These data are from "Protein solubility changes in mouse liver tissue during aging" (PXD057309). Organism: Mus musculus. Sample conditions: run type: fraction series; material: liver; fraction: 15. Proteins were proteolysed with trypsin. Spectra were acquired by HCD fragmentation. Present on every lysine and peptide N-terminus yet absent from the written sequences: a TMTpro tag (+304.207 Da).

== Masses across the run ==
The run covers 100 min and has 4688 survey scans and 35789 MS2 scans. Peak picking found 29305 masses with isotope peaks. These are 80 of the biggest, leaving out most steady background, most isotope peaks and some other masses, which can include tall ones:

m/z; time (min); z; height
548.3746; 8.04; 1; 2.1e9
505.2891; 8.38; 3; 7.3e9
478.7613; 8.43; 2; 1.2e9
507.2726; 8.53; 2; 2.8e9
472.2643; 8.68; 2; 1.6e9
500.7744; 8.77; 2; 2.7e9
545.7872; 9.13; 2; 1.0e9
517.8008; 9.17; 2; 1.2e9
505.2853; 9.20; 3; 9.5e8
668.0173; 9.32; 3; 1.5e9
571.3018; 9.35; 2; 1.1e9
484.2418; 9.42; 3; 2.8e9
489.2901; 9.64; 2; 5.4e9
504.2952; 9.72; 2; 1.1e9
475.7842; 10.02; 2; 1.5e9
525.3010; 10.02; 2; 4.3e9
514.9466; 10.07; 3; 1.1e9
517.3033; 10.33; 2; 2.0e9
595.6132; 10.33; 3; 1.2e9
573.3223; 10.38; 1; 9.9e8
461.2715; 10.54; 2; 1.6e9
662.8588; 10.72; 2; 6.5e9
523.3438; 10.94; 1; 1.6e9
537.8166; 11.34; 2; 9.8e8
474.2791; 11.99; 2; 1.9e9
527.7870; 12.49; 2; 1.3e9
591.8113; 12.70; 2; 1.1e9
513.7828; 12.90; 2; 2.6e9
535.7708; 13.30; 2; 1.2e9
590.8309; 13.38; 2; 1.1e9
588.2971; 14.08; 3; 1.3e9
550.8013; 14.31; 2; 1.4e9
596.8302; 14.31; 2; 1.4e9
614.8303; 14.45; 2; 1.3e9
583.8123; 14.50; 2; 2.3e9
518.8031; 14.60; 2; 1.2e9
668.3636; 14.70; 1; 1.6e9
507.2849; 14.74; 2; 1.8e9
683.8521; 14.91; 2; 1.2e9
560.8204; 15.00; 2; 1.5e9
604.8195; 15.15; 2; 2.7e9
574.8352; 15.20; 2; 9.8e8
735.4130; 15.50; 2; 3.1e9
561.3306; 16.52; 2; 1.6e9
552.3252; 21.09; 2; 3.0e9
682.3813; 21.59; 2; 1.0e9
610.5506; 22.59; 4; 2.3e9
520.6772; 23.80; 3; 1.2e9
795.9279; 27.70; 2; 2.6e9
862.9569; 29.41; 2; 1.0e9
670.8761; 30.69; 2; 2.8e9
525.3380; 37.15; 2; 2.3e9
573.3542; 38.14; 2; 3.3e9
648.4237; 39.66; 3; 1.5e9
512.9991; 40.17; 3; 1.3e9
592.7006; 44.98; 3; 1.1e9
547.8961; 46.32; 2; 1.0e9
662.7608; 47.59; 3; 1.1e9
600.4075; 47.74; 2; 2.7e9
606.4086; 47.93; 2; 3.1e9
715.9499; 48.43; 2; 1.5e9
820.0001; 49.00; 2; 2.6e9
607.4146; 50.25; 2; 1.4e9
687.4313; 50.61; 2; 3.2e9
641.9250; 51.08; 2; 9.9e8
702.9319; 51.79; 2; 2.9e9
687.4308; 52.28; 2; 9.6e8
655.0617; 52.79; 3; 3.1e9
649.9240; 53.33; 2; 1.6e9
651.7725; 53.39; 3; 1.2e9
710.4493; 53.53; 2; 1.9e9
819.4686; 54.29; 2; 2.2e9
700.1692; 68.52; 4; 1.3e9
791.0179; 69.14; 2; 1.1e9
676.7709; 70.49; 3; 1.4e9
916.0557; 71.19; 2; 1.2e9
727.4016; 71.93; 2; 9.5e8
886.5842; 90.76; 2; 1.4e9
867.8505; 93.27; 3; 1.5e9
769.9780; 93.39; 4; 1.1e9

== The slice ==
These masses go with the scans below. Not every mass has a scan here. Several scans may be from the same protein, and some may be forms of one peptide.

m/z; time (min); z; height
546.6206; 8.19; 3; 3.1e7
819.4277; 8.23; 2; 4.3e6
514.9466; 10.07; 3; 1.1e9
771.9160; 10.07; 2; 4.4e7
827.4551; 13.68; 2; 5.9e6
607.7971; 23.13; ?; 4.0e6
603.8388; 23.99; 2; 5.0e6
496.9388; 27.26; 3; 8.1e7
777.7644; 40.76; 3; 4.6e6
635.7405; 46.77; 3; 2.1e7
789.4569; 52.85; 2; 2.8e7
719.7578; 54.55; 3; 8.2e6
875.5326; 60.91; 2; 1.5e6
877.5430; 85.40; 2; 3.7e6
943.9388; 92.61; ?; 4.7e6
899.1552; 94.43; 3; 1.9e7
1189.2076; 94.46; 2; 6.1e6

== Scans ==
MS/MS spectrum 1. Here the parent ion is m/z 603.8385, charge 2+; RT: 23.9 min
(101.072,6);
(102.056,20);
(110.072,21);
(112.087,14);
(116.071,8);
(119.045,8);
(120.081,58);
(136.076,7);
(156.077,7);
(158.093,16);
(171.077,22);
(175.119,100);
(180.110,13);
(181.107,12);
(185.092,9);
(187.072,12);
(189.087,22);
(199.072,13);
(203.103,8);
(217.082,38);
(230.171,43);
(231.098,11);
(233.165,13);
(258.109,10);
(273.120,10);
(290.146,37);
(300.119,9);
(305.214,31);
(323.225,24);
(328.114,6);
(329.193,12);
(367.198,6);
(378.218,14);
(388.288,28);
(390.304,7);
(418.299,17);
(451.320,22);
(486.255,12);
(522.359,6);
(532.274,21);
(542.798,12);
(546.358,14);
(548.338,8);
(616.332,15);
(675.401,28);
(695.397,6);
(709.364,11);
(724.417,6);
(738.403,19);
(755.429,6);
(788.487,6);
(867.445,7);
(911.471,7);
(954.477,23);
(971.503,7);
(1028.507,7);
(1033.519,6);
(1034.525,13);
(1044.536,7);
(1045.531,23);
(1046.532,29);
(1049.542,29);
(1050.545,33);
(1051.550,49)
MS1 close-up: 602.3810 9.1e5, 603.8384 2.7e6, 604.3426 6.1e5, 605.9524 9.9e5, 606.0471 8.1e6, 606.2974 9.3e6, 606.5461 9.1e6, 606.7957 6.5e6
Best match: LQEIEDR, probability 0.98
Peak labels: 175.119 y1; 290.146 y2; 532.274 y4; 418.299 b1; 546.358 b2; 675.401 b3; 788.487 b4; 158.093 y1-NH3; 273.120 y2-NH3; 390.304 a1; 101.072 Imm-Q; 102.056 Imm-E; 112.087 Imm-R-NH3; 305.214 tag ion

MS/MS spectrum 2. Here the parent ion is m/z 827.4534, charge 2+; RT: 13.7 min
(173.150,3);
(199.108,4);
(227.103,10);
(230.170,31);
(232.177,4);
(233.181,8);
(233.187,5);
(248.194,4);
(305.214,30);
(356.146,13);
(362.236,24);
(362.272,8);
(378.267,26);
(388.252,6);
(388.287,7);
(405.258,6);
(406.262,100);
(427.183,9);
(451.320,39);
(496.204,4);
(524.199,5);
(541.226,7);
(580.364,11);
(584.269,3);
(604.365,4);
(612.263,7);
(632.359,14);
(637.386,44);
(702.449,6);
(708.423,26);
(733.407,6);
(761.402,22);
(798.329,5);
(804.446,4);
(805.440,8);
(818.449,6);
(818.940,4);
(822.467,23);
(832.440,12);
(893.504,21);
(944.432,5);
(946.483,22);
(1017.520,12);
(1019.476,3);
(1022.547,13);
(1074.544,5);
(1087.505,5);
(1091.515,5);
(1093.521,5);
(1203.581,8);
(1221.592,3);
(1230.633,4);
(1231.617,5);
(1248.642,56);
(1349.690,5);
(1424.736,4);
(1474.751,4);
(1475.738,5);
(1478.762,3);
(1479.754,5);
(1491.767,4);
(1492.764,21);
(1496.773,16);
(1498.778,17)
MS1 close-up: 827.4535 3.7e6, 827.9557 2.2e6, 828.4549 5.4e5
Best match: TPEEANAGEK, probability 0.99
Peak labels: 451.320 y1; 580.364 y2; 637.386 y3; 708.423 y4; 822.467 y5; 893.504 y6; 1022.547 y7; 1248.642 y9; 406.262 b1; 632.359 b3; 761.402 b4; 832.440 b5; 946.483 b6; 1017.520 b7; 1074.544 b8; 1203.581 b9; 805.440 y5-NH3; 1230.633 y9-H2O; 1231.617 y9-NH3; 378.267 a1; 604.365 a3; 733.407 a4; 804.446 a5; 818.449 precursor-H2O^2; 818.940 precursor-NH3^2; 199.108 int(PE-CO); 227.103 int(PE); 356.146 int(PEE); 427.183 int(PEEA); 541.226 int(PEEAN); 612.263 int(PEEANA); 305.214 tag ion

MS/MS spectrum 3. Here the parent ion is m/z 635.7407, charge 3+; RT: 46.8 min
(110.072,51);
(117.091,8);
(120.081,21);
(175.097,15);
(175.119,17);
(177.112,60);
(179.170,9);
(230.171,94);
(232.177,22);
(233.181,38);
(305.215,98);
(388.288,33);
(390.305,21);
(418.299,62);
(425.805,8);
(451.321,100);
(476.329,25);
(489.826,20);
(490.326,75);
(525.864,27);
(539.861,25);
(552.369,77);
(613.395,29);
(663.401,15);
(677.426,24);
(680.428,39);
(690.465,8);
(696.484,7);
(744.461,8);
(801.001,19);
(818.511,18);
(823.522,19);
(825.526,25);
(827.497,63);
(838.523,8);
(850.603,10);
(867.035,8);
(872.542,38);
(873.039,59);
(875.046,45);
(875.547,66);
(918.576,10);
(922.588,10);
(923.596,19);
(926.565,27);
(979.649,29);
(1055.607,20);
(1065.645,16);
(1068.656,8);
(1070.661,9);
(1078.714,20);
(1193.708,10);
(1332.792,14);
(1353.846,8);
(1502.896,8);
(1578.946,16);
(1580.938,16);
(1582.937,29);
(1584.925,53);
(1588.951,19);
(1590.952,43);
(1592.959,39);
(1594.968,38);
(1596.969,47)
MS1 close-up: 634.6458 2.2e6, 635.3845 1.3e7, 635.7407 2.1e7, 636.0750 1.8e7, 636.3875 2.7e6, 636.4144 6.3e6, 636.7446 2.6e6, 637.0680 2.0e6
Best match: LKEVFQTK, probability 0.99
Peak labels: 451.321 y1; 552.369 y2; 680.428 y3; 827.497 y4; 926.565 y5; 1055.607 y6; 744.461 y7^2; 418.299 b1; 850.603 b2; 425.805 b2^2; 979.649 b3; 490.326 b3^2; 1078.714 b4; 539.861 b4^2; 613.395 b5^2; 1353.846 b6; 677.426 b6^2; 663.401 y3-NH3; 390.305 a1; 120.081 Imm-F; 305.215 tag ion

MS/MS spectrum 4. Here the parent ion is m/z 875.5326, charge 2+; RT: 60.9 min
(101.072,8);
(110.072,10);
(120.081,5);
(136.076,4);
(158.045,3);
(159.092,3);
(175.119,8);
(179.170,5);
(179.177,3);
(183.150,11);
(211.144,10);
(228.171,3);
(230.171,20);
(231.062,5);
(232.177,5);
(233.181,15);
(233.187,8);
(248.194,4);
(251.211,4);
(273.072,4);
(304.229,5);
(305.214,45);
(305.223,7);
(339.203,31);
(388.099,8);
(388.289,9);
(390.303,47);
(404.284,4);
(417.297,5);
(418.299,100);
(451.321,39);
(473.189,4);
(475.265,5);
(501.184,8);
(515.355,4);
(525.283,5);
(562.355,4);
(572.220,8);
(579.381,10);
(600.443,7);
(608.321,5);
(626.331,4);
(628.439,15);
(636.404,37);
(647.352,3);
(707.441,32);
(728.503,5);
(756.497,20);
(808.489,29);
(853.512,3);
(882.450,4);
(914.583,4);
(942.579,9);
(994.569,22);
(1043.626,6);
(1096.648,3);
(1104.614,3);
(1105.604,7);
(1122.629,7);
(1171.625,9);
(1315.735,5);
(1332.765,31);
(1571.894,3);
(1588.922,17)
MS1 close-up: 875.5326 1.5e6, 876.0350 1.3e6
Best match: LPLQWTAGQK, probability 0.99
Peak labels: 451.321 y1; 579.381 y2; 636.404 y3; 707.441 y4; 808.489 y5; 994.569 y6; 1122.629 y7; 1332.765 y9; 418.299 b1; 515.355 b2; 628.439 b3; 756.497 b4; 942.579 b5; 1043.626 b6; 562.355 y2-NH3; 1104.614 y7-H2O; 1105.604 y7-NH3; 1315.735 y9-NH3; 1096.648 b7-H2O; 390.303 a1; 600.443 a3; 728.503 a4; 914.583 a5; 183.150 int(PL-CO); 211.144 int(PL); 339.203 int(PLQ); 525.283 int(PLQW); 626.331 int(PLQWT); 101.072 Imm-Q; 159.092 Imm-W; 305.214 tag ion

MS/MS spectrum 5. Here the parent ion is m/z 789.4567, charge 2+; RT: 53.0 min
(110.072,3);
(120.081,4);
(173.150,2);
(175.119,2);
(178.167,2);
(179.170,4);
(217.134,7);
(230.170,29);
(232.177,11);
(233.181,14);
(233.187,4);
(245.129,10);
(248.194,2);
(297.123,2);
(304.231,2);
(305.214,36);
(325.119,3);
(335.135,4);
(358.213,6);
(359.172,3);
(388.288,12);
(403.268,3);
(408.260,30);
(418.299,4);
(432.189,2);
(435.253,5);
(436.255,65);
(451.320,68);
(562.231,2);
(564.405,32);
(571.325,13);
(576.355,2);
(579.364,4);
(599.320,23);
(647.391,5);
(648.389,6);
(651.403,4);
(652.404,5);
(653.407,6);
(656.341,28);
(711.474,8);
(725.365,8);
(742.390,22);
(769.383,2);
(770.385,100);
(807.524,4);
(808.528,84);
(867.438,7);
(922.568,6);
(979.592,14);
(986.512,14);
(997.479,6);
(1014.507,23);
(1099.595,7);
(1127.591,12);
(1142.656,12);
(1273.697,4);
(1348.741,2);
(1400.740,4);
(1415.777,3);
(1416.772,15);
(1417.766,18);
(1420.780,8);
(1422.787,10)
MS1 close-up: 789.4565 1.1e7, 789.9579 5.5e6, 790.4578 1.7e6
Best match: MYGNPFLK, probability 0.99
Peak labels: 451.320 y1; 564.405 y2; 711.474 y3; 808.528 y4; 922.568 y5; 979.592 y6; 1142.656 y7; 436.255 b1; 599.320 b2; 656.341 b3; 770.385 b4; 867.438 b5; 1014.507 b6; 1127.591 b7; 997.479 b6-NH3; 408.260 a1; 571.325 a2; 742.390 a4; 986.512 a6; 1099.595 a7; 217.134 int(PF-CO); 245.129 int(PF); 335.135 int(YGN); 358.213 int(PFL); 359.172 int(NPF); 432.189 int(YGNP); 120.081 Imm-F; 305.214 tag ion

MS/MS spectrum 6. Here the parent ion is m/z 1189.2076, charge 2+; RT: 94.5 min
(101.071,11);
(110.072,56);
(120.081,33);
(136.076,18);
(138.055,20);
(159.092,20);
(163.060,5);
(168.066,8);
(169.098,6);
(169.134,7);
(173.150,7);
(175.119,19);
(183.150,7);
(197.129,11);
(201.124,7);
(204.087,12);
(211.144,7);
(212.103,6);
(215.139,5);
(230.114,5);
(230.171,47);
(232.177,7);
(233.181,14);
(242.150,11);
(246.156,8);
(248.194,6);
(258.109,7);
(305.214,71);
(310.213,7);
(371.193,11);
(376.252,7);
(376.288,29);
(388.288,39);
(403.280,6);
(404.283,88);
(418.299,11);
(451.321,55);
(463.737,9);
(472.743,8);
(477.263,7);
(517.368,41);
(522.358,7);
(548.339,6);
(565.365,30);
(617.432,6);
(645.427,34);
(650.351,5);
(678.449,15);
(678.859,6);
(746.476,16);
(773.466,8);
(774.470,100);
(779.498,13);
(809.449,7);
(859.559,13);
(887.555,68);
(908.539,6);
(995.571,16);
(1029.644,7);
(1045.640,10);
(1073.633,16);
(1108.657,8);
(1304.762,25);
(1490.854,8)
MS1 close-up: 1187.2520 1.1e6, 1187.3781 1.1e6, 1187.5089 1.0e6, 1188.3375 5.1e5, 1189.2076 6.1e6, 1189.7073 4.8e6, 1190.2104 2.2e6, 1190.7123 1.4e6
Best match: VIQEIWPVLSETLNK, probability 0.99
Peak labels: 451.321 y1; 565.365 y2; 678.449 y3; 779.498 y4; 908.539 y5; 995.571 y6; 1108.657 y7; 1490.854 y10; 404.283 b1; 517.368 b2; 645.427 b3; 774.470 b4; 887.555 b5; 1073.633 b6; 548.339 y2-NH3; 376.288 a1; 617.432 a3; 746.476 a4; 859.559 a5; 1045.640 a6; 169.134 int(PV-CO); 197.129 int(PV); 201.124 int(LS); 215.139 int(TL); 230.114 int(QE-CO); 242.150 int(IQ); 258.109 int(QE); 310.213 int(PVL); 371.193 int(IQE); 101.071 Imm-Q; 159.092 Imm-W; 305.214 tag ion

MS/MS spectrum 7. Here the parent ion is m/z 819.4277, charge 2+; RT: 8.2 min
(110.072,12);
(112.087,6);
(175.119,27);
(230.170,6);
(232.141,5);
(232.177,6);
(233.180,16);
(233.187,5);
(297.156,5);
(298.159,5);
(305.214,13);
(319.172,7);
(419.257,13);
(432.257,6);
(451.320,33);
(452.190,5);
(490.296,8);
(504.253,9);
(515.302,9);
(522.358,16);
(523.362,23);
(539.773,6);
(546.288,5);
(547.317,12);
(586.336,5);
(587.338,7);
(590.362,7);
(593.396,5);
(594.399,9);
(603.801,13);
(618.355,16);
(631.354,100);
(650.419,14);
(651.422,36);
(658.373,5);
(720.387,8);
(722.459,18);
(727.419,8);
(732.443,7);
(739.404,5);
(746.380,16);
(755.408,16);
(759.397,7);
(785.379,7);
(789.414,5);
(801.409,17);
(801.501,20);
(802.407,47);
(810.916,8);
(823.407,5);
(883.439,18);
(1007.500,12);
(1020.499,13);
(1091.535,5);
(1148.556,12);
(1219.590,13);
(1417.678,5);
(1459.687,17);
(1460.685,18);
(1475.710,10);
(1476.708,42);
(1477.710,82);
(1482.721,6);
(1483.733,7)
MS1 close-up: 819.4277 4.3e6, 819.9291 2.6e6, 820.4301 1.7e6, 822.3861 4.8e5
Best match: NAGAHHDAQLSGR, probability 0.99
Peak labels: 175.119 y1; 232.141 y2; 319.172 y3; 432.257 y4; 631.354 y6; 746.380 y7; 883.439 y8; 1020.499 y9; 1091.535 y10; 1148.556 y11; 1219.590 y12; 419.257 b1; 490.296 b2; 547.317 b3; 618.355 b4; 755.408 b5; 1007.500 b7; 504.253 b7^2; 539.773 b8^2; 603.801 b9^2; 590.362 a4; 727.419 a5; 810.916 precursor-NH3^2; 452.190 int(HDAQ); 110.072 Imm-H; 112.087 Imm-R-NH3; 305.214 tag ion

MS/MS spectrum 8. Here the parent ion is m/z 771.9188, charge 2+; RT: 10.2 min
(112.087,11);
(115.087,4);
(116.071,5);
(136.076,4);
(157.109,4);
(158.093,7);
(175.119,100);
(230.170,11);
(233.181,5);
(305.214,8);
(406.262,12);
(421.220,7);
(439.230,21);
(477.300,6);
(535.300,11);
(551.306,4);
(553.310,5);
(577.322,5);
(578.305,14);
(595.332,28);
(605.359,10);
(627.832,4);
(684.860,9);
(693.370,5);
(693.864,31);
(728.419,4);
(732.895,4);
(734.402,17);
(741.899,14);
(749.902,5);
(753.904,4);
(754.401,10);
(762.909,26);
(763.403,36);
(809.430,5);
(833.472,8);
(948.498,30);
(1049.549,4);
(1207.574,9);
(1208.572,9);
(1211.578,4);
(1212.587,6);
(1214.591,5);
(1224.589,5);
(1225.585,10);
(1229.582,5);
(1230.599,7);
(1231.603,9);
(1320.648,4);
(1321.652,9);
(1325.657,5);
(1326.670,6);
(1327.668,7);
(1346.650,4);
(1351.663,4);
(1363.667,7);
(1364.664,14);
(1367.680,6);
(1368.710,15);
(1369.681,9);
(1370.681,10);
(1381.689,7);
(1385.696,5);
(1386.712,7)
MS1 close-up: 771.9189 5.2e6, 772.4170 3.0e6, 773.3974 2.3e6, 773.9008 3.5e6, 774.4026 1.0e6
Best match: TAQEVDTYRR, probability 0.99
Peak labels: 175.119 y1; 595.332 y4; 809.430 y6; 406.262 b1; 477.300 b2; 605.359 b3; 734.402 b4; 833.472 b5; 948.498 b6; 1049.549 b7; 1368.710 b9; 684.860 b9^2; 157.109 y1-H2O; 158.093 y1-NH3; 577.322 y4-H2O; 578.305 y4-NH3; 762.909 precursor-H2O^2; 763.403 precursor-NH3^2; 421.220 int(TYR); 112.087 Imm-R-NH3; 136.076 Imm-Y; 305.214 tag ion

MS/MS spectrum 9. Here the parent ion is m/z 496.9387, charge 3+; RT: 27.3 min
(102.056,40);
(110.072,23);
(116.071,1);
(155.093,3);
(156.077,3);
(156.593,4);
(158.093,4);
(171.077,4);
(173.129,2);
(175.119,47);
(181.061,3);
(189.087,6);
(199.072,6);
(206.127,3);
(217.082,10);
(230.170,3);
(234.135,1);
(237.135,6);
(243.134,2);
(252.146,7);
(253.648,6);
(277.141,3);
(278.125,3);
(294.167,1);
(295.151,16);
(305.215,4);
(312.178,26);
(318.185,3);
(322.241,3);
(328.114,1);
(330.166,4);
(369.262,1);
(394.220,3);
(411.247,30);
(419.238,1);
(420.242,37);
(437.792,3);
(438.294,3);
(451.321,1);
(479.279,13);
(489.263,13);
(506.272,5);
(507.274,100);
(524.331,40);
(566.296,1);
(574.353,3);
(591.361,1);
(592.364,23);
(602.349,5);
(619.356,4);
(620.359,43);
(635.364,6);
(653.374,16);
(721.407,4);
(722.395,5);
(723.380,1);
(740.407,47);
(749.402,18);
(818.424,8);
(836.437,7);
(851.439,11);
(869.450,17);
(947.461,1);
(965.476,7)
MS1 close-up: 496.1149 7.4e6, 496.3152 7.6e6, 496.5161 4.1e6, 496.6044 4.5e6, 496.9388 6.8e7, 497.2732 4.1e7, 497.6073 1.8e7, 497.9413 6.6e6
Best match: DSLESELVHR, probability 0.99
Peak labels: 175.119 y1; 312.178 y2; 156.593 y2^2; 411.247 y3; 206.127 y3^2; 524.331 y4; 653.374 y5; 740.407 y6; 869.450 y7; 420.242 b1; 507.274 b2; 620.359 b3; 749.402 b4; 836.437 b5; 965.476 b6; 158.093 y1-NH3; 294.167 y2-H2O; 295.151 y2-NH3; 394.220 y3-NH3; 635.364 y5-H2O; 318.185 y5-H2O^2; 722.395 y6-H2O; 723.380 y6-NH3; 851.439 y7-H2O; 489.263 b2-H2O; 602.349 b3-H2O; 818.424 b5-H2O; 947.461 b6-H2O; 479.279 a2; 592.364 a3; 721.407 a4; 189.087 int(ES-CO); 199.072 int(ES-H2O); 217.082 int(ES); 237.135 int(VH); 243.134 int(LE); 330.166 int(SLE); 102.056 Imm-E; 110.072 Imm-H; 305.215 tag ion

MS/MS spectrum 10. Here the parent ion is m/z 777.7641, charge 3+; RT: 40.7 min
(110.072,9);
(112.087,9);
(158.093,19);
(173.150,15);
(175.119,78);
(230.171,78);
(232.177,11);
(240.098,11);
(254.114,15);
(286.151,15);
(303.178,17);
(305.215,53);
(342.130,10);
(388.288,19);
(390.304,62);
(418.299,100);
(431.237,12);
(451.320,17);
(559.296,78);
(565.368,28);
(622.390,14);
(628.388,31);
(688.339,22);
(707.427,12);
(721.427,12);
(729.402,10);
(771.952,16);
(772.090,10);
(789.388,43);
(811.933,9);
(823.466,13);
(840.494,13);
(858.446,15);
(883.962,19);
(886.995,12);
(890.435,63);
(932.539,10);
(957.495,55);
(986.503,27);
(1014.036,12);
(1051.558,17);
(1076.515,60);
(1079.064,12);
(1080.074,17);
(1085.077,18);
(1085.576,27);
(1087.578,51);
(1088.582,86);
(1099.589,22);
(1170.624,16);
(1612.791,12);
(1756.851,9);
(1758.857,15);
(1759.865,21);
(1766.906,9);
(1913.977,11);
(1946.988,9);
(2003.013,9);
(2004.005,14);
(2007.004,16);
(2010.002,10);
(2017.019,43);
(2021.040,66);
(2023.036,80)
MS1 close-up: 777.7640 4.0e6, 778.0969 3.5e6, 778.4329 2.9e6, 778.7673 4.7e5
Best match: IFGSNKWTTEQQQR, probability 0.99
Peak labels: 175.119 y1; 303.178 y2; 431.237 y3; 559.296 y4; 688.339 y5; 789.388 y6; 890.435 y7; 1076.515 y8; 811.933 y10^2; 1766.906 y12; 883.962 y12^2; 1913.977 y13; 957.495 y13^2; 418.299 b1; 565.368 b2; 622.390 b3; 823.466 b5; 628.388 b6^2; 721.427 b7^2; 771.952 b8^2; 886.995 b10^2; 158.093 y1-NH3; 286.151 y2-NH3; 390.304 a1; 772.090 precursor-NH3^3; 112.087 Imm-R-NH3; 305.215 tag ion

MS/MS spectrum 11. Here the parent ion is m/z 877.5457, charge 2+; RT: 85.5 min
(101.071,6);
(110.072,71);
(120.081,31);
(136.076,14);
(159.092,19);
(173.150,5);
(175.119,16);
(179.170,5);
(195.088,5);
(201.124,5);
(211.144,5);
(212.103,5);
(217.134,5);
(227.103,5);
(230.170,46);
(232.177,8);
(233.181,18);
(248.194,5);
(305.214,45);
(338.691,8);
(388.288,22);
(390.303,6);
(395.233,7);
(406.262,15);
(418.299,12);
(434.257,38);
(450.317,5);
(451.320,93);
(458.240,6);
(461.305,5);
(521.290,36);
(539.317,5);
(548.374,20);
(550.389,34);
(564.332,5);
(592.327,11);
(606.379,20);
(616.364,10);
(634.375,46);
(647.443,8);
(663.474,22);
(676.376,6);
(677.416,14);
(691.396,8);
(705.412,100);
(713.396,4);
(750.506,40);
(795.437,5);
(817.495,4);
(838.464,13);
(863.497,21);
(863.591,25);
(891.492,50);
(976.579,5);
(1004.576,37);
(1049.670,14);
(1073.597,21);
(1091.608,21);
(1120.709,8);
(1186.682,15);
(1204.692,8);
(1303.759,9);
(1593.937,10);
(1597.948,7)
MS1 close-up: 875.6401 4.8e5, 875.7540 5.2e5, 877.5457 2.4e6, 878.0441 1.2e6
Best match: ESLAWLSLVK, probability 0.99
Peak labels: 451.320 y1; 550.389 y2; 663.474 y3; 750.506 y4; 863.591 y5; 1049.670 y6; 1120.709 y7; 434.257 b1; 521.290 b2; 634.375 b3; 705.412 b4; 891.492 b5; 1004.576 b6; 1091.608 b7; 1204.692 b8; 1303.759 b9; 616.364 b3-H2O; 1073.597 b7-H2O; 1186.682 b8-H2O; 406.262 a1; 606.379 a3; 677.416 a4; 863.497 a5; 976.579 a6; 201.124 int(SL); 458.240 int(SLAW); 159.092 Imm-W; 305.214 tag ion

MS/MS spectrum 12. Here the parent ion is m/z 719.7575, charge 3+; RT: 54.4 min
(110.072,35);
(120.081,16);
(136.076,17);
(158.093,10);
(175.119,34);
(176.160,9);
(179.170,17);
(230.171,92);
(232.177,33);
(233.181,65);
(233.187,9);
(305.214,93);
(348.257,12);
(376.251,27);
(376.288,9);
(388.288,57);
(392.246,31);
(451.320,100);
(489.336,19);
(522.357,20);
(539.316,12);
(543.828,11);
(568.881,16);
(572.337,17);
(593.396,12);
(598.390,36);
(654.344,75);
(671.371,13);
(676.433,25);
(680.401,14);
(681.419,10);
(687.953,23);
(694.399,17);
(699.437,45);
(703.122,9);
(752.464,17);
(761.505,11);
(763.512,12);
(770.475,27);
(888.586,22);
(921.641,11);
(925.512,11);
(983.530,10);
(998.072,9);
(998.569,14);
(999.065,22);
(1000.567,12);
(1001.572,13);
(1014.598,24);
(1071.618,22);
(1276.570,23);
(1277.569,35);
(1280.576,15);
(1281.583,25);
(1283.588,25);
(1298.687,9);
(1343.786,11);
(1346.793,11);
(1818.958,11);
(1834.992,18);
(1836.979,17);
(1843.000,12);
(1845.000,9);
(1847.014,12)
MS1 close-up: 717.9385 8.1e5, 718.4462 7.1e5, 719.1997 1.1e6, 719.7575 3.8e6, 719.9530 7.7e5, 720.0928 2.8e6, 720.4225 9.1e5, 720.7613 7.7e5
Best match: SFDKGPFATFK, probability 0.99
Peak labels: 451.320 y1; 598.390 y2; 699.437 y3; 770.475 y4; 1014.598 y6; 1071.618 y7; 752.464 y8^2; 392.246 b1; 539.316 b2; 654.344 b3; 543.828 b4^2; 572.337 b5^2; 694.399 b7^2; 120.081 Imm-F; 305.214 tag ion

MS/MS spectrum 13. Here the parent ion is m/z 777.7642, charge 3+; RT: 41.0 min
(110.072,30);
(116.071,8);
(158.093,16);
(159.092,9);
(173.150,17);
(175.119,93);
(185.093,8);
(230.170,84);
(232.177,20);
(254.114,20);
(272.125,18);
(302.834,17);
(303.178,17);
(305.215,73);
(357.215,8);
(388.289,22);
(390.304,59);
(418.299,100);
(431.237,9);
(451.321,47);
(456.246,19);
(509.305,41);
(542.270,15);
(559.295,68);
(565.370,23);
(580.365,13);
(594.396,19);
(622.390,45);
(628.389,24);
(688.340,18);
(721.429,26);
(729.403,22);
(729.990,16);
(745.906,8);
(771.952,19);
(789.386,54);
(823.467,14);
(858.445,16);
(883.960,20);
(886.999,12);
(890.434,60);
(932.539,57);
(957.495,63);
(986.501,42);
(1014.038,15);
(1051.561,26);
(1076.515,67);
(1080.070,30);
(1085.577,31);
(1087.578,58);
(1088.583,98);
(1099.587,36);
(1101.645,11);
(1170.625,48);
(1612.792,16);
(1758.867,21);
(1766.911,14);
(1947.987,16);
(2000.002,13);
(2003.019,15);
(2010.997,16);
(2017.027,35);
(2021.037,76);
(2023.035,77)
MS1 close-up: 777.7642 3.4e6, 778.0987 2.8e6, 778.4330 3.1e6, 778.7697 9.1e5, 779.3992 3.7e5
The same precursor as scan 10 and at about the same time. Shared peaks include that scan's y4, y5, y6, y7, y8, y12, y12^2 and y13^2.
Best match: IFGSNKWTTEQQQR, probability 0.99
Peak labels: 175.119 y1; 303.178 y2; 431.237 y3; 559.295 y4; 688.340 y5; 789.386 y6; 890.434 y7; 1076.515 y8; 1766.911 y12; 883.960 y12^2; 957.495 y13^2; 418.299 b1; 565.370 b2; 622.390 b3; 823.467 b5; 628.389 b6^2; 721.429 b7^2; 771.952 b8^2; 886.999 b10^2; 158.093 y1-NH3; 542.270 y4-NH3; 745.906 y9-H2O^2; 390.304 a1; 594.396 a3; 159.092 Imm-W; 305.215 tag ion

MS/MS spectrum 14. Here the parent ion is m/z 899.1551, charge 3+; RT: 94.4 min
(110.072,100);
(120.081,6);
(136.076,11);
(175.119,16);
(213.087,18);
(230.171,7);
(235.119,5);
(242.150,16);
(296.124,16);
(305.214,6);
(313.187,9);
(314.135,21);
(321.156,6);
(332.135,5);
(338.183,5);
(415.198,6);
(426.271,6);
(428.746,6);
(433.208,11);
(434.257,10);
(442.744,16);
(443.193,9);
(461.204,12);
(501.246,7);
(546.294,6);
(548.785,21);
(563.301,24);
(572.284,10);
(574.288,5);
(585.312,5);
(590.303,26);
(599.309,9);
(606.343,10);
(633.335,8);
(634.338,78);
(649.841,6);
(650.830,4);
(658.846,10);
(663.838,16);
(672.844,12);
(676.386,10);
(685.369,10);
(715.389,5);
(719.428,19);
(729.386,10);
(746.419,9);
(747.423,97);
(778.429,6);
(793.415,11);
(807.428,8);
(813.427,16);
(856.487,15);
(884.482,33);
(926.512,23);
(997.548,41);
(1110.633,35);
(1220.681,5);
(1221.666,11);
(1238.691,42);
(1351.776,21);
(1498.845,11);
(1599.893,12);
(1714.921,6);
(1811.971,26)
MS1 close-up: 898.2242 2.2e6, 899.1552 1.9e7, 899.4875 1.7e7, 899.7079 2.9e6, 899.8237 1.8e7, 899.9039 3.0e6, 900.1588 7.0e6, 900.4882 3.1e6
Best match: EEALHPDTFIQLALQLAYYR, probability 0.99
Peak labels: 175.119 y1; 338.183 y2; 501.246 y3; 572.284 y4; 685.369 y5; 813.427 y6; 926.512 y7; 997.548 y8; 1110.633 y9; 1238.691 y10; 1351.776 y11; 676.386 y11^2; 1498.845 y12; 1599.893 y13; 1714.921 y14; 1811.971 y15; 434.257 b1; 563.301 b2; 634.338 b3; 747.423 b4; 884.482 b5; 442.744 b5^2; 548.785 b7^2; 599.309 b8^2; 672.844 b9^2; 729.386 b10^2; 793.415 b11^2; 321.156 y2-NH3; 1221.666 y10-NH3; 590.303 b8-H2O^2; 663.838 b9-H2O^2; 606.343 a3; 719.428 a4; 856.487 a5; 213.087 int(PD); 235.119 int(HP); 242.150 int(IQ); 296.124 int(PDT-H2O); 313.187 int(QLA); 314.135 int(PDT); 426.271 int(IQLA); 461.204 int(PDTF); 574.288 int(PDTFI); 110.072 Imm-H; 120.081 Imm-F; 136.076 Imm-Y; 305.214 tag ion

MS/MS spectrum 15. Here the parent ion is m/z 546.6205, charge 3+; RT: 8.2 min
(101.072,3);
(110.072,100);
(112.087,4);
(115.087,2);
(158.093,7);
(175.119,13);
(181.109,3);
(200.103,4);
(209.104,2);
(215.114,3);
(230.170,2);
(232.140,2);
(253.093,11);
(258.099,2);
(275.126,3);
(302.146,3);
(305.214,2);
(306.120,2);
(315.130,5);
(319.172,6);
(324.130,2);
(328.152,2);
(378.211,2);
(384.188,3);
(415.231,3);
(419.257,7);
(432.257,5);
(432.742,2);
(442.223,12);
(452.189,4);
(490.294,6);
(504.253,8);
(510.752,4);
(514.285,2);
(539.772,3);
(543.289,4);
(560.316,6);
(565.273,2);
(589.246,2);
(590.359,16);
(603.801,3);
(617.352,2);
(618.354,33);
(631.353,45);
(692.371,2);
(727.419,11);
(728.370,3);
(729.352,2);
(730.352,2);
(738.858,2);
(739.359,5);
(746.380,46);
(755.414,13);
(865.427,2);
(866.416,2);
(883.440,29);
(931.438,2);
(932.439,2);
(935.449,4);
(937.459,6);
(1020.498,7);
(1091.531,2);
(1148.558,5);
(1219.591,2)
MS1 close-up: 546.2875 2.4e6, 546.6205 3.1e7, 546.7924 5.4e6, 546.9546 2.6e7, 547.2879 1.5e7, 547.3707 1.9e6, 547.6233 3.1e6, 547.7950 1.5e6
The same neutral mass as scan 7, at another charge and at about the same time. Shared peaks include that scan's y4, y6, y7, y8, y9, y10, y11 and y12.
Best match: NAGAHHDAQLSGR, probability 0.99
Peak labels: 175.119 y1; 232.140 y2; 319.172 y3; 432.257 y4; 560.316 y5; 631.353 y6; 746.380 y7; 883.440 y8; 442.223 y8^2; 1020.498 y9; 510.752 y9^2; 1091.531 y10; 1148.558 y11; 1219.591 y12; 419.257 b1; 490.294 b2; 618.354 b4; 755.414 b5; 378.211 b5^2; 504.253 b7^2; 539.772 b8^2; 603.801 b9^2; 158.093 y1-NH3; 215.114 y2-NH3; 302.146 y3-NH3; 415.231 y4-NH3; 543.289 y5-NH3; 728.370 y7-H2O; 729.352 y7-NH3; 865.427 y8-H2O; 866.416 y8-NH3; 590.359 a4; 727.419 a5; 181.109 int(AH-CO); 200.103 int(AQ); 209.104 int(AH); 253.093 int(HD); 275.126 int(HH); 315.130 int(DAQ); 324.130 int(HDA); 452.189 int(HDAQ); 101.072 Imm-Q; 110.072 Imm-H; 112.087 Imm-R-NH3; 305.214 tag ion

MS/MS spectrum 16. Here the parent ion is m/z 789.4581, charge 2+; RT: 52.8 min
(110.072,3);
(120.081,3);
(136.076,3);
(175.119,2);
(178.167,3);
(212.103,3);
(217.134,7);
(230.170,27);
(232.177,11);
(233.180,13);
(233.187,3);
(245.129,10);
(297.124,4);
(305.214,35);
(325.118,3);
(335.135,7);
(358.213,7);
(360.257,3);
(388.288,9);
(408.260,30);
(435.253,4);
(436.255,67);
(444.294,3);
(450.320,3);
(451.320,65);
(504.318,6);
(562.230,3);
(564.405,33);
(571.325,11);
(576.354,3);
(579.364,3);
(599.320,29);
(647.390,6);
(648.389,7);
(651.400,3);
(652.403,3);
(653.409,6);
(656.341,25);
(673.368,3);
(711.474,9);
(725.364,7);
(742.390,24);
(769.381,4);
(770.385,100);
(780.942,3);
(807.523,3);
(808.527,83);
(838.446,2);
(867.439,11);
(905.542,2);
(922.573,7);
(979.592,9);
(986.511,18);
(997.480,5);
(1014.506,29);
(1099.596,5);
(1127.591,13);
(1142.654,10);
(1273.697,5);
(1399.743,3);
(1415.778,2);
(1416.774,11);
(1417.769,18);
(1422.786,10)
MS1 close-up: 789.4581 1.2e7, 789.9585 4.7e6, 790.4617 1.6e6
The same precursor as scan 5 and at about the same time. The peaks in common include scan 5's b7, y1, y2, y3, y4, y5, y6 and y7.
Best match: MYGNPFLK, probability 0.99
Peak labels: 451.320 y1; 564.405 y2; 711.474 y3; 808.527 y4; 922.573 y5; 979.592 y6; 1142.654 y7; 436.255 b1; 599.320 b2; 656.341 b3; 770.385 b4; 867.439 b5; 1014.506 b6; 1127.591 b7; 905.542 y5-NH3; 997.480 b6-NH3; 408.260 a1; 571.325 a2; 742.390 a4; 986.511 a6; 1099.596 a7; 780.942 precursor-NH3^2; 212.103 int(NP); 217.134 int(PF-CO); 245.129 int(PF); 335.135 int(YGN); 358.213 int(PFL); 120.081 Imm-F; 136.076 Imm-Y; 305.214 tag ion

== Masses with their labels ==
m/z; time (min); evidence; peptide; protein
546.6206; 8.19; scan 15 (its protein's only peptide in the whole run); NAGAHHDAQLSGR; Epb41l5 (rests on one peptide)
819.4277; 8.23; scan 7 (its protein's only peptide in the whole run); NAGAHHDAQLSGR; Epb41l5 (rests on one peptide)
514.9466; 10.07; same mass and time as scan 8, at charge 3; TAQEVDTYRR; Ddx5
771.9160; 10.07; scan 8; TAQEVDTYRR; Ddx5
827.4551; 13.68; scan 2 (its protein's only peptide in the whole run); TPEEANAGEK; Rcsd1 (rests on one peptide)
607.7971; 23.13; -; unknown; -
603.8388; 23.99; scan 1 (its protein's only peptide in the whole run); LQEIEDR; Ccdc117 (rests on one peptide)
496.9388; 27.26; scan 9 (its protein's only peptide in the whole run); DSLESELVHR; Mia3 (rests on one peptide)
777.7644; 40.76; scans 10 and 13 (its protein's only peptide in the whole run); IFGSNKWTTEQQQR; Arl6ip1 (rests on one peptide)
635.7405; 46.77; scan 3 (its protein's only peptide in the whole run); LKEVFQTK; Mad1l1 (rests on one peptide)
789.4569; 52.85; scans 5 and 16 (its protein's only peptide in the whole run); MYGNPFLK; Abca6 (rests on one peptide)
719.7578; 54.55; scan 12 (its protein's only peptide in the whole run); SFDKGPFATFK; Wdr82 (rests on one peptide)
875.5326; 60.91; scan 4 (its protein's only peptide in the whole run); LPLQWTAGQK; Cd177 (rests on one peptide)
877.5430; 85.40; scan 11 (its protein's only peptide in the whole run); ESLAWLSLVK; Dera (rests on one peptide)
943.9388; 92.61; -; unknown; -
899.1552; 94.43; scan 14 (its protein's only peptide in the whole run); EEALHPDTFIQLALQLAYYR; Crot (rests on one peptide)
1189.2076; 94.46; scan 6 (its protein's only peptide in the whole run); VIQEIWPVLSETLNK; Tnpo3 (rests on one peptide)